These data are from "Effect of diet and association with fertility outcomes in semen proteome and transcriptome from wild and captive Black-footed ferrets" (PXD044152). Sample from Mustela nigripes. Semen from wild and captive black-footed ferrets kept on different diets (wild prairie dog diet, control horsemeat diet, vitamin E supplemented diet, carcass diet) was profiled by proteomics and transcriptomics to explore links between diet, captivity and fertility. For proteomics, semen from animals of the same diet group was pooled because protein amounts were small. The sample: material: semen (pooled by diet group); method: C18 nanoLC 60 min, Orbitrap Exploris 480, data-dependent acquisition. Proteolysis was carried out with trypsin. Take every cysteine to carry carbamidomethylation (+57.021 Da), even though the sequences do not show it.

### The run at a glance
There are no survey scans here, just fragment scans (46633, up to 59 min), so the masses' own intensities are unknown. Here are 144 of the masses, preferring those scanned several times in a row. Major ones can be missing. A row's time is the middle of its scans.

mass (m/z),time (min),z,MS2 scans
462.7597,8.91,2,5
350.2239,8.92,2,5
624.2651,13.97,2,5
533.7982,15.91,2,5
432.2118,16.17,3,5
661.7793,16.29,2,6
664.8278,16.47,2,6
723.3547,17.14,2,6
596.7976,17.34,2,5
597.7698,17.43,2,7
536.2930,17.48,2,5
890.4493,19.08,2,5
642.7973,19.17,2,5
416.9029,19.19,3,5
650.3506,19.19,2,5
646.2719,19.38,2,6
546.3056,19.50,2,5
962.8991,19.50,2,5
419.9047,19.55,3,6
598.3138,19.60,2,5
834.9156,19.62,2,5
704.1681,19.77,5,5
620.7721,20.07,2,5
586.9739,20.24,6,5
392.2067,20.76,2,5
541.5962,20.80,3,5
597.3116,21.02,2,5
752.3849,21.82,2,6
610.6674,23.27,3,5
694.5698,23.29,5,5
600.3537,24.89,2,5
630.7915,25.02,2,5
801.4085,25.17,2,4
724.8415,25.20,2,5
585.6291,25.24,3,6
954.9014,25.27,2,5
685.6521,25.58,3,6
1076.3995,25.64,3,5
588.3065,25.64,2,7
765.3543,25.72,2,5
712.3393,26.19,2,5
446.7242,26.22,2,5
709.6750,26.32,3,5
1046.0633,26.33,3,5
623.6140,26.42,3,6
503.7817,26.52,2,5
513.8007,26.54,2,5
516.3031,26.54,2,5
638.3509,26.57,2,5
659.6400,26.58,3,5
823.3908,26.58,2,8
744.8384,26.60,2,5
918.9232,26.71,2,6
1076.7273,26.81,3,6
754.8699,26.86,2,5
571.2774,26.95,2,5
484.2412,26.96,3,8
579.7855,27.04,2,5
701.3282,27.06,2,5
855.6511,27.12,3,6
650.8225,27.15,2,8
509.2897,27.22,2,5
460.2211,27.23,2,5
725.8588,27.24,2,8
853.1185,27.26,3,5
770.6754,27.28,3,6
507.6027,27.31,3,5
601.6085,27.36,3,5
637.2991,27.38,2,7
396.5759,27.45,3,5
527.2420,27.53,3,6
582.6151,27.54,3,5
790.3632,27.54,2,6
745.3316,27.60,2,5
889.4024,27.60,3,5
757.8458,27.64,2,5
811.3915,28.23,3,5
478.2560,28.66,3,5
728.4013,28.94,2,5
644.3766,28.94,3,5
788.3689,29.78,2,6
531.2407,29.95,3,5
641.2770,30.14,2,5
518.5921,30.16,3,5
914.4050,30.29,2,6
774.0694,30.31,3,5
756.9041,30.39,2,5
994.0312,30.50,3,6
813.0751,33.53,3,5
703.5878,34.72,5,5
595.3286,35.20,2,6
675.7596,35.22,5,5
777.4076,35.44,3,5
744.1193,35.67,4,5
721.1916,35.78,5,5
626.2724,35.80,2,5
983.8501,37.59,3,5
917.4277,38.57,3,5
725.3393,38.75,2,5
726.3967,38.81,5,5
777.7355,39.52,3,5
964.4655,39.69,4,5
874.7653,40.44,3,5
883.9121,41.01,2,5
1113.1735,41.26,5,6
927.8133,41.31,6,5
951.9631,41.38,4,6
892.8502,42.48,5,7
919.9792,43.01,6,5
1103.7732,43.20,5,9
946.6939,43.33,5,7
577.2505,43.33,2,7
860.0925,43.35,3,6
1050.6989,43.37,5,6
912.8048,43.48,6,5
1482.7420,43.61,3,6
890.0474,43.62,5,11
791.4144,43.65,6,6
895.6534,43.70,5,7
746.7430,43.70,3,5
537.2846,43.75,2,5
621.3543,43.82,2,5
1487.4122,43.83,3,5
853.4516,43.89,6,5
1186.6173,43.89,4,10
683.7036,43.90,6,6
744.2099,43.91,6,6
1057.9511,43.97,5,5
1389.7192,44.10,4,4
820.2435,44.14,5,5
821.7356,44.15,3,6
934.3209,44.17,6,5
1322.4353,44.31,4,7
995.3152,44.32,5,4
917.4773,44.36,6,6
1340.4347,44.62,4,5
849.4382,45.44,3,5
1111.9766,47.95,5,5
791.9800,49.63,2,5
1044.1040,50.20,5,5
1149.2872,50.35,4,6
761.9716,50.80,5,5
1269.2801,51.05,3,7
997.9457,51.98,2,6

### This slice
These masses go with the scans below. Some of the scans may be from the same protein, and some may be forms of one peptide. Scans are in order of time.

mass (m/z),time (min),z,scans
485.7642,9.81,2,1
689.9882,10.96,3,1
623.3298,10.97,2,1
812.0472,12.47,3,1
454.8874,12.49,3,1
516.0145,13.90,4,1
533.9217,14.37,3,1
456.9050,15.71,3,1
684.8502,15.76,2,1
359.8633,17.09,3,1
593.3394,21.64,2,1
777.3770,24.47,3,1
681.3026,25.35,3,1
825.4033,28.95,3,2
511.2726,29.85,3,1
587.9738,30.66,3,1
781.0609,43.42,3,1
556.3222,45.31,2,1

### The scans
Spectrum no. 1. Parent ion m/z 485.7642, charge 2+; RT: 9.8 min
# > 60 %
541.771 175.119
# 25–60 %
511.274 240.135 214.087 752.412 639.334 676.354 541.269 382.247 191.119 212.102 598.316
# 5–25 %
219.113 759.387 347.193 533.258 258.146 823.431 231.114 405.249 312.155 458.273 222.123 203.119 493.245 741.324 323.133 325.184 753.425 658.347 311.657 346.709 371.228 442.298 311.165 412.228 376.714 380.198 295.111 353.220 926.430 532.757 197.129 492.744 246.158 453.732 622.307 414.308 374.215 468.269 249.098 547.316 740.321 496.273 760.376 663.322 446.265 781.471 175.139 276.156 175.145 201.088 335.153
Marked peaks: 175.12 = y1, 246.16 = y2, 374.22 = y3, 511.27 = y4, 639.33 = y5, 752.41 = y6, 376.71 = y6++, 412.23 = y7++, 219.11 = b2, 622.31 = y5-NH3, 311.66 = y5-NH3++, 191.12 = a2
Proposed peptide: FALQHQAR
Confidence: high, 99%
Competing matches: none
Protein: NADH dehydrogenase [ubiquinone] flavoprotein 1, mitochondrial (NDUFV1, M3XY56, Mustela putorius)

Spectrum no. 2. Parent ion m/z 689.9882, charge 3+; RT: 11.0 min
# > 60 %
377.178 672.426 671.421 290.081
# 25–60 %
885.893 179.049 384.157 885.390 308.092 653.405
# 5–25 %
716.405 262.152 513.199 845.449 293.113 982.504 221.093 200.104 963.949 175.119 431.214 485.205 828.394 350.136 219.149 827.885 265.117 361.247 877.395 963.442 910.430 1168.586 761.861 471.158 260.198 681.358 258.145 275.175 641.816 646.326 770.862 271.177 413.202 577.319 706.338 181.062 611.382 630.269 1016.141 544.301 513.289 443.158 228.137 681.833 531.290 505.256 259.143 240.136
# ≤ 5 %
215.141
Marked peaks: 175.12 = y1, 531.29 = y4, 716.41 = y6, 845.45 = y7, 982.50 = y8, 1168.59 = y9, 641.82 = y10++, 706.34 = y11++, 827.89 = y13++, 885.39 = y14++, 963.44 = y16++, 200.10 = b3, 271.18 = y2-NH3, 761.86 = y12-NH3++, 885.89 = y14++ iso1, 963.95 = y16++ iso1
Proposed peptide: AAGVDDQENWHEGKENIR
Confidence: high, 99%
Competing matches: none
Protein: Cytosol aminopeptidase (LAP3, G9K7V3, Mustela putorius)

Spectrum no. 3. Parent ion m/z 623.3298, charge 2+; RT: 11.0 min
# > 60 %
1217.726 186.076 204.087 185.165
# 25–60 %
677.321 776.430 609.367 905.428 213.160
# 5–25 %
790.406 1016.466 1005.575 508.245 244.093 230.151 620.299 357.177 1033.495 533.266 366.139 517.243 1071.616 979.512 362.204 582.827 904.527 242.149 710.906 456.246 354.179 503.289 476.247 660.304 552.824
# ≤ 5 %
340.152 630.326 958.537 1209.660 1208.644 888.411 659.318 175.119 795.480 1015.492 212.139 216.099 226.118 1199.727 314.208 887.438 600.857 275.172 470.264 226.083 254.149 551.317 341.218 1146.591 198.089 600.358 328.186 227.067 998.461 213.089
Marked peaks: 275.17 = y2, 362.20 = y3, 476.25 = y4, 533.27 = y5, 620.30 = y6, 677.32 = y7, 790.41 = y8, 905.43 = y9, 1033.50 = y10, 517.24 = y10++, 1146.59 = y11, 213.16 = b2, 341.22 = b3, 456.25 = b4, 659.32 = y7-H2O, 660.30 = y7-NH3, 888.41 = y9-NH3, 1015.49 = y10-H2O, 1016.47 = y10-NH3, 508.25 = y10-H2O++, 551.32 = b5-H2O, 185.17 = a2, 357.18 = LQD internal, 470.26 = LQDL internal
Proposed peptide: VLQDLGSGNSQK
Confidence: fairly high, 90%
Competing matches: none
Protein: a variant or close relative of Mitochondrial carrier homolog 2 (MTCH2, M3XXM2, Mustela putorius)

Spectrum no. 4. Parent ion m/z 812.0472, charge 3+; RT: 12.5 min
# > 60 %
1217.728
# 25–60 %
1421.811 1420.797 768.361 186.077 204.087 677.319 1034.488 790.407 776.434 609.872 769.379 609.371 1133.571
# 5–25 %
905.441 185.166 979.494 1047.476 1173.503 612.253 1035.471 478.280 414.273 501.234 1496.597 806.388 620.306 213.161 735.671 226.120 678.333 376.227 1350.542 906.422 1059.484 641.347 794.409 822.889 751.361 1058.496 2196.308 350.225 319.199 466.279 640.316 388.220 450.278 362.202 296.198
Marked peaks: 362.20 = y3, 620.31 = y6, 677.32 = y7, 790.41 = y8, 905.44 = y9, 1034.49 = y10, 1133.57 = y11, 1047.48 = y18++, 213.16 = b2, 478.28 = b4, 641.35 = b5, 1058.50 = b8, 1173.50 = b9, 822.89 = b13++, 185.17 = a2, 806.39 = parent-NH3+++
Proposed peptide: VLQHYQECDKVEDLGSGNSQK
Confidence: high, 99%
Competing matches: none
Protein: Mitochondrial carrier homolog 2 (MTCH2, M3XXM2, Mustela putorius)

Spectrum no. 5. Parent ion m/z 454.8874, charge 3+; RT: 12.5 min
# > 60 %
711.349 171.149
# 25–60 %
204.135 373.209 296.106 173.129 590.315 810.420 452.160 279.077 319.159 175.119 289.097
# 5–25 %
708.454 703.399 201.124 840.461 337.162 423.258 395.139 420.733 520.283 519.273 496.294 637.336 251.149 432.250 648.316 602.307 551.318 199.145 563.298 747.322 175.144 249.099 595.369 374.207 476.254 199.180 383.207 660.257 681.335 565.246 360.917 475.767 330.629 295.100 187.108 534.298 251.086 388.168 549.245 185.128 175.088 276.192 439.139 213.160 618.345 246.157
Marked peaks: 204.14 = y2, 319.16 = y3, 432.25 = y4, 519.27 = y5, 590.32 = y6, 703.40 = y7, 840.46 = y8, 420.73 = y8++, 520.28 = y10++, 395.14 = b3, 660.26 = b5, 330.63 = b5++, 187.11 = y2-NH3, 476.25 = y9-NH3++, 296.11 = a2, 337.16 = AQH internal
Proposed peptide: CYAQHIASIDGK
Confidence: high, 99%
Competing matches: none
Protein: Mitochondrial carrier homolog 2 (MTCH2, M3XXM2, Mustela putorius)

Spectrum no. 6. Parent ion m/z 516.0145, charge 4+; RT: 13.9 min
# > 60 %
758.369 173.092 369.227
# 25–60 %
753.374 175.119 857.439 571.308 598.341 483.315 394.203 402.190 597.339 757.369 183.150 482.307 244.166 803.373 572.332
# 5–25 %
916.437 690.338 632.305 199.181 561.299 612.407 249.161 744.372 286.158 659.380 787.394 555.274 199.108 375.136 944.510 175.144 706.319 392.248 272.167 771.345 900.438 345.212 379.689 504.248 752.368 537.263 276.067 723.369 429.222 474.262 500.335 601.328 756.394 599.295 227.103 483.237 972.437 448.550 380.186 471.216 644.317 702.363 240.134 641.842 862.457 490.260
Marked peaks: none
Proposed peptide: no confident match

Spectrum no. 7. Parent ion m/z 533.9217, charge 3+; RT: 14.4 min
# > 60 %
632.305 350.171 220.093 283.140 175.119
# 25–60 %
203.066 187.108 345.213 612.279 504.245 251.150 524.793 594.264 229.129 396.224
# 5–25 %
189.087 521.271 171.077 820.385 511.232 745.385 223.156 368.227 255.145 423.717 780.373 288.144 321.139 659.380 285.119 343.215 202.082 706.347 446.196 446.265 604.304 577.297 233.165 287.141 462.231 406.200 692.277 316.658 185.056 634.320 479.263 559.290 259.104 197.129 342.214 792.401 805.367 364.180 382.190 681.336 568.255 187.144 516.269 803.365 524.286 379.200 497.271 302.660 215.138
Marked peaks: 345.21 = y3, 446.27 = y4, 577.30 = y5, 706.35 = y6, 820.39 = y7, 251.15 = b2, 382.19 = b3, 511.23 = b4, 612.28 = b5, 780.37 = b7, 559.29 = y5-H2O, 803.37 = y7-NH3, 364.18 = b3-H2O, 594.26 = b5-H2O, 223.16 = a2, 283.14 = PAN internal
Proposed peptide: HLMETPANEMTPTK
Confidence: high, 99%
Competing matches: none
Protein: Cytosol aminopeptidase (LAP3, G9K7V3, Mustela putorius)

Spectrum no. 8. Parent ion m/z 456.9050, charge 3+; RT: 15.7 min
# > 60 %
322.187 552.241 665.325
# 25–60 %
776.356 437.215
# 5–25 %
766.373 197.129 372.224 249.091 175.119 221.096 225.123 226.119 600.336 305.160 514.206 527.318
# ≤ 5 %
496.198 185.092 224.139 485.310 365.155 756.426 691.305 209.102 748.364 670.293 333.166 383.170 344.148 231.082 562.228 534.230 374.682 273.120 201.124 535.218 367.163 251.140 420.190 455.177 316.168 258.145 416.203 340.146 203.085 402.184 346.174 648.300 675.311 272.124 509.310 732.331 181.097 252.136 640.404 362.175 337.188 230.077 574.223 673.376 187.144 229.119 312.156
Marked peaks: 372.22 = y3, 485.31 = y4, 600.34 = y5, 756.43 = y7, 209.10 = b2, 383.17 = b4, 514.21 = b5, 670.29 = b7, 258.15 = y2-NH3, 365.16 = b4-H2O, 496.20 = b5-H2O
Proposed peptide: AHSSMVGVDLPQK
Confidence: fairly high, 90%
Competing matches: none
Protein: Phosphoglycerate kinase (PGK2, A0A8U0T450, Mustela putorius)

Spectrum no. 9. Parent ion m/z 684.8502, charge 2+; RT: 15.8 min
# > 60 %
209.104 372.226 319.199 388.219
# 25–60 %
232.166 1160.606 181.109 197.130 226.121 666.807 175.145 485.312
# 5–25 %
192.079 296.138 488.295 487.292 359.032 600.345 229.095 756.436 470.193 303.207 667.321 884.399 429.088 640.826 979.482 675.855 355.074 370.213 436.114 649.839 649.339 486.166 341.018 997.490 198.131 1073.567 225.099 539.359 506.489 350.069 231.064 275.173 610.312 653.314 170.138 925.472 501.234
Same neutral mass as scan 8, in a different charge state and at about the same time. The peaks in common include that scan's b2, y3, y4, y5 and y7.
Marked peaks: 275.17 = y2, 372.23 = y3, 485.31 = y4, 600.35 = y5, 756.44 = y7, 1073.57 = y10, 1160.61 = y11, 649.34 = y12++, 209.10 = b2, 296.14 = b3, 884.40 = b9, 997.49 = b10, 640.83 = y12-NH3++, 979.48 = b10-H2O, 181.11 = a2, 675.86 = parent-H2O++, 225.10 = HS internal, 226.12 = PQ internal, 649.84 = y12++ iso1
Proposed peptide: AHSSMVGVDLPQK
Confidence: high, 99%
Competing matches: none
Protein: Phosphoglycerate kinase (PGK2, A0A8U0T450, Mustela putorius)

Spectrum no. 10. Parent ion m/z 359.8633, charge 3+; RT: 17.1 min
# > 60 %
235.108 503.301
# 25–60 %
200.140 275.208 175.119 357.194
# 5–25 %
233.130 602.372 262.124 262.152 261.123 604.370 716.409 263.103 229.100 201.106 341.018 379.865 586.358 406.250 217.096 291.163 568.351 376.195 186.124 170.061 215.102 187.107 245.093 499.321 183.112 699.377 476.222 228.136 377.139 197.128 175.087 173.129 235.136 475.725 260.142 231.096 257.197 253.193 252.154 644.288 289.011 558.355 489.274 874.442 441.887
Marked peaks: 275.21 = y2, 406.25 = y3, 503.30 = y4, 252.15 = y4++, 602.37 = y5, 716.41 = y6, 215.10 = b2, 476.22 = b4, 257.20 = y2-H2O, 699.38 = y6-NH3, 187.11 = a2, 357.19 = PMK internal
Proposed peptide: VDFNVPMKK
Confidence: high, 99%
Competing matches: none
Protein: Phosphoglycerate kinase (PGK2, A0A8U0T450, Mustela putorius)

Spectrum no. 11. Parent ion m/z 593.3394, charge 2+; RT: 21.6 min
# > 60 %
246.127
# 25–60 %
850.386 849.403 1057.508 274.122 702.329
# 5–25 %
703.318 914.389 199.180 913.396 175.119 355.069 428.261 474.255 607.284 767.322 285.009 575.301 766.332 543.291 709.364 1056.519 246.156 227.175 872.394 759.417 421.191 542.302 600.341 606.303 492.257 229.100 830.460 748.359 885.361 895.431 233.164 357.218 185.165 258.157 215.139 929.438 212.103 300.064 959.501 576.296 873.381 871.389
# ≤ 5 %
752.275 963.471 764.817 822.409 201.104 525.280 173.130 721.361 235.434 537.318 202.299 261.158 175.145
Marked peaks: 474.26 = y4, 575.30 = y5, 759.42 = y7, 830.46 = y8, 959.50 = y9, 227.18 = b2, 199.18 = a2
Proposed peptide: LLEAAITPETK
Confidence: fairly high, 90%
Competing matches: none
Protein: Cystathionine gamma-lyase (CTH, M3XP94, Mustela putorius)

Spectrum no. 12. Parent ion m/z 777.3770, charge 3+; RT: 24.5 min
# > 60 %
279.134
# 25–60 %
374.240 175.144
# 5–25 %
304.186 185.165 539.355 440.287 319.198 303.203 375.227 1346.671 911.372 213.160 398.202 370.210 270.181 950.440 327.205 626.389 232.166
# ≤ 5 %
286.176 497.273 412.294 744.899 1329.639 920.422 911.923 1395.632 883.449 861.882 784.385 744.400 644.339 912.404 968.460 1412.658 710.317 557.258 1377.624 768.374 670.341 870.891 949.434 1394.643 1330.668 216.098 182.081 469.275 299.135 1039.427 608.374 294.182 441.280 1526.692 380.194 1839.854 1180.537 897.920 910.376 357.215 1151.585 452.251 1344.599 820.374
Marked peaks: none
Proposed peptide: none found

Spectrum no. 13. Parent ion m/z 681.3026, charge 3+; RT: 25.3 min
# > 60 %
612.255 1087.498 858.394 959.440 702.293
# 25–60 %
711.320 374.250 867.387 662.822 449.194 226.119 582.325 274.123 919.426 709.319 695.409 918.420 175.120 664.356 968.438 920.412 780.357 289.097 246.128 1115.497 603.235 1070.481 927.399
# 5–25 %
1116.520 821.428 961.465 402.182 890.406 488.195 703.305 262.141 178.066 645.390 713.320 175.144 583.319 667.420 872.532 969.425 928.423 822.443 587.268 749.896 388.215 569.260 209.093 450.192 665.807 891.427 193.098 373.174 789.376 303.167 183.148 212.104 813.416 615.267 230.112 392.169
Marked peaks: 262.14 = y2, 709.32 = y6, 780.36 = y7, 867.39 = y8, 968.44 = y9, 1115.50 = y10, 373.17 = b3, 488.20 = b4, 603.24 = b5, 702.29 = b6, 927.40 = b8, 226.12 = b2-H2O
Proposed peptide: DKEDDVPQFTSAGENFDK
Confidence: high, 99%
Competing matches: none
Protein: Cytosol aminopeptidase (LAP3, G9K7V3, Mustela putorius)

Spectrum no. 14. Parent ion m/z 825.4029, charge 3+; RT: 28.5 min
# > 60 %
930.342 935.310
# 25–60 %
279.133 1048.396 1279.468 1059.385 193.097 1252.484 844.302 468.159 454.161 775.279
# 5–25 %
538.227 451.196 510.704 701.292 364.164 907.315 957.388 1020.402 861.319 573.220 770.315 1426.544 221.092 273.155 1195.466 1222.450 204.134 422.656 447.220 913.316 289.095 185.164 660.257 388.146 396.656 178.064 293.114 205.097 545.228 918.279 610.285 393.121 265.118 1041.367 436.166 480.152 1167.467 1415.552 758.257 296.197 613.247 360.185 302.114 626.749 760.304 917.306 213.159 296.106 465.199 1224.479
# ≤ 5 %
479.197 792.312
Marked peaks: none
Proposed peptide: no peptide assigned

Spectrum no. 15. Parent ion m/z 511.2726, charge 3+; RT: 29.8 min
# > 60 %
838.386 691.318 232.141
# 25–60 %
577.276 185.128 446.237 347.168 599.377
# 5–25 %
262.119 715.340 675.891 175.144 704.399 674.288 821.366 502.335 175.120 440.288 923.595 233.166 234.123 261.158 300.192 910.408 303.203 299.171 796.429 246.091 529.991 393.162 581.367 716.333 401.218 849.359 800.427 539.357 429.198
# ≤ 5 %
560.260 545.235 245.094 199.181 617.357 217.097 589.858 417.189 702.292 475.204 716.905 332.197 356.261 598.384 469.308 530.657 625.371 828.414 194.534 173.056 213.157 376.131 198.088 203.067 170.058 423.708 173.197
Marked peaks: 175.12 = y1, 502.34 = y4, 617.36 = y5, 704.40 = y6, 203.07 = b2, 545.24 = b5, 715.34 = b7, 828.41 = b8, 800.43 = a8
Proposed peptide: SDRDALGISDTLIR
Confidence: fairly high, 90%
Competing matches: none
Protein: Cystathionine gamma-lyase (CTH, M3XP94, Mustela putorius)
Looks chimeric with: ALFNMVDGR [z=2] - 185.13 = b2, 232.14 = y2, 332.20 = b3, 347.17 = y3, 446.24 = y4, 577.28 = y5, 691.32 = y6, 838.39 = y7

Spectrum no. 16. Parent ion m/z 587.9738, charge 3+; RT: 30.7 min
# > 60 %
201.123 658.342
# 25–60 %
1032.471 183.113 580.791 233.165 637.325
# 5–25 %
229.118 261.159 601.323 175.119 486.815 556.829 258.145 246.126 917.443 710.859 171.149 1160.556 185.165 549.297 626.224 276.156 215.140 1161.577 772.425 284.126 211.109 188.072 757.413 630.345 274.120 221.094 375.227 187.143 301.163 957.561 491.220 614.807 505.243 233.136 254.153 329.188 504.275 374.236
Marked peaks: 276.16 = y2, 375.23 = y3, 504.28 = y4, 601.32 = y5, 301.16 = y5++, 658.34 = y6, 757.41 = y7, 917.44 = y8, 1032.47 = y9, 1160.56 = y10, 580.79 = y10++, 637.33 = y11++, 710.86 = y12++, 229.12 = b2, 1161.58 = b10, 258.15 = y2-H2O, 211.11 = b2-H2O, 201.12 = a2, 233.17 = LF-CO internal, 254.15 = VGP internal, 261.16 = LF internal, 284.13 = GPE internal
Proposed peptide: EVLFLKDCVGPEVEK
Confidence: high, 99%
Competing matches: none
Protein: Phosphoglycerate kinase (PGK2, A0A8U0T450, Mustela putorius)

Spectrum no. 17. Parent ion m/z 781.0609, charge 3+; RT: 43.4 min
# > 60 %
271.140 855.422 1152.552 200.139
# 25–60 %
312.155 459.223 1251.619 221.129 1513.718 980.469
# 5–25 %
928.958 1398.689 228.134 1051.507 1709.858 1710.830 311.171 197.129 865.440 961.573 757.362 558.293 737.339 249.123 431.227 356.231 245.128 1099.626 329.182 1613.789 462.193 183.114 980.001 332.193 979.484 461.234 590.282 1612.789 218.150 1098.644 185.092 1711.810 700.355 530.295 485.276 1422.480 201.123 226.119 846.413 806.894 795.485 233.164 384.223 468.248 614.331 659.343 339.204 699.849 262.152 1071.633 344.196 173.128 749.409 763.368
Marked peaks: 218.15 = y2, 332.19 = y3, 461.23 = y4, 590.28 = y5, 737.34 = y6, 865.44 = y7, 980.47 = y8, 1051.51 = y9, 1152.55 = y10, 1251.62 = y11, 1398.69 = y12, 699.85 = y12++, 1513.72 = y13, 757.36 = y13++, 1612.79 = y14, 806.89 = y14++, 1709.86 = y15, 855.42 = y15++, 928.96 = y16++, 979.48 = y17++, 271.14 = b3, 384.22 = b4, 485.28 = b5, 200.14 = y2-H2O, 201.12 = y2-NH3, 846.41 = y15-H2O++, 468.25 = b5-NH3, 614.33 = b6-H2O, 356.23 = a4, 197.13 = PV internal, 221.13 = TF-CO internal, 228.13 = NI internal, 245.13 = FP internal, 249.12 = TF internal, 311.17 = NIT-H2O internal, 312.16 = PVD internal, 329.18 = NIT internal, 344.20 = FPV internal, 459.22 = FPVD internal, 558.29 = PVDFV internal, 659.34 = PVDFVT internal, 700.36 = y12++ iso1, 1613.79 = y14 iso1
Proposed peptide: GVNITFPVDFVTADKFEENAK
Confidence: high, 99%
Competing matches: none
Protein: Phosphoglycerate kinase (PGK2, A0A8U0T450, Mustela putorius)

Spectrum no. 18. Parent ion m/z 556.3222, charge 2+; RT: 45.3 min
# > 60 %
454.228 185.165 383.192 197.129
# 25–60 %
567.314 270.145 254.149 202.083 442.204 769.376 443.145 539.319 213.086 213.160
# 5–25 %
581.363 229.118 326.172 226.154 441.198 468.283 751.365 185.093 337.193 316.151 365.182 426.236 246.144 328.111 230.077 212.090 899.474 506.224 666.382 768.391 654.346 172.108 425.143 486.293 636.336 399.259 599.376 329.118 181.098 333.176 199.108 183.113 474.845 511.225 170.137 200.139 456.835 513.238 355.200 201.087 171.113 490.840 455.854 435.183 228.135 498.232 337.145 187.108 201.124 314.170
Marked peaks: 246.14 = y2, 333.18 = y3, 899.47 = y9, 213.16 = b2, 666.38 = b7, 228.14 = y2-H2O, 229.12 = y2-NH3, 316.15 = y3-NH3, 185.17 = a2
Proposed peptide: VLPGVEALSNL
Confidence: fairly high, 90%
Competing matches: none
Protein: Phosphoglycerate kinase (PGK2, A0A8U0T450, Mustela putorius)

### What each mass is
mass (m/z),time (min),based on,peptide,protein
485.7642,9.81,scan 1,FALQHQAR,NDUFV1
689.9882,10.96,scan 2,AAGVDDQENWHEGKENIR,LAP3
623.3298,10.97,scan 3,VLQDLGSGNSQK,a variant or close relative of MTCH2
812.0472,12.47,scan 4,VLQHYQECDKVEDLGSGNSQK,MTCH2
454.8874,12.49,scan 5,CYAQHIASIDGK,MTCH2
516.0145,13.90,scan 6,not assigned,-
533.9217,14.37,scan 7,HLMETPANEMTPTK,LAP3
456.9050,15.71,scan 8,AHSSMVGVDLPQK,PGK2
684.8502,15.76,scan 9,AHSSMVGVDLPQK,PGK2
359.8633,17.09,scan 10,VDFNVPMKK,PGK2
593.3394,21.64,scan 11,LLEAAITPETK,CTH
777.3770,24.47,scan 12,not assigned,-
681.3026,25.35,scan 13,DKEDDVPQFTSAGENFDK,LAP3
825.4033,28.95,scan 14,not assigned,-
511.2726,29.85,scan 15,SDRDALGISDTLIR,CTH
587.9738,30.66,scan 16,EVLFLKDCVGPEVEK,PGK2
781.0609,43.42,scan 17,GVNITFPVDFVTADKFEENAK,PGK2
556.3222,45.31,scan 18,VLPGVEALSNL,PGK2

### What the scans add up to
- Scans 2, 7 and 13: 3 peptides of Cytosol aminopeptidase (LAP3, G9K7V3, Mustela putorius). These scans cover residues 44-61, 105-122 and 201-214 of its 519 residues.
- Scans 3, 4 and 5: 3 peptides of Mitochondrial carrier homolog 2 (MTCH2, M3XXM2, Mustela putorius) or of its close relatives.
- Scans 8, 9, 10, 16, 17 and 18: 5 peptides of Phosphoglycerate kinase (PGK2, A0A8U0T450, Mustela putorius). These scans cover residues 23-31, 92-106, 172-184, 277-297 and 407-417 of its 417 residues.
- Scans 11 and 15: 2 peptides of Cystathionine gamma-lyase (CTH, M3XP94, Mustela putorius). These scans cover residues 142-152 and 362-375 of its 405 residues.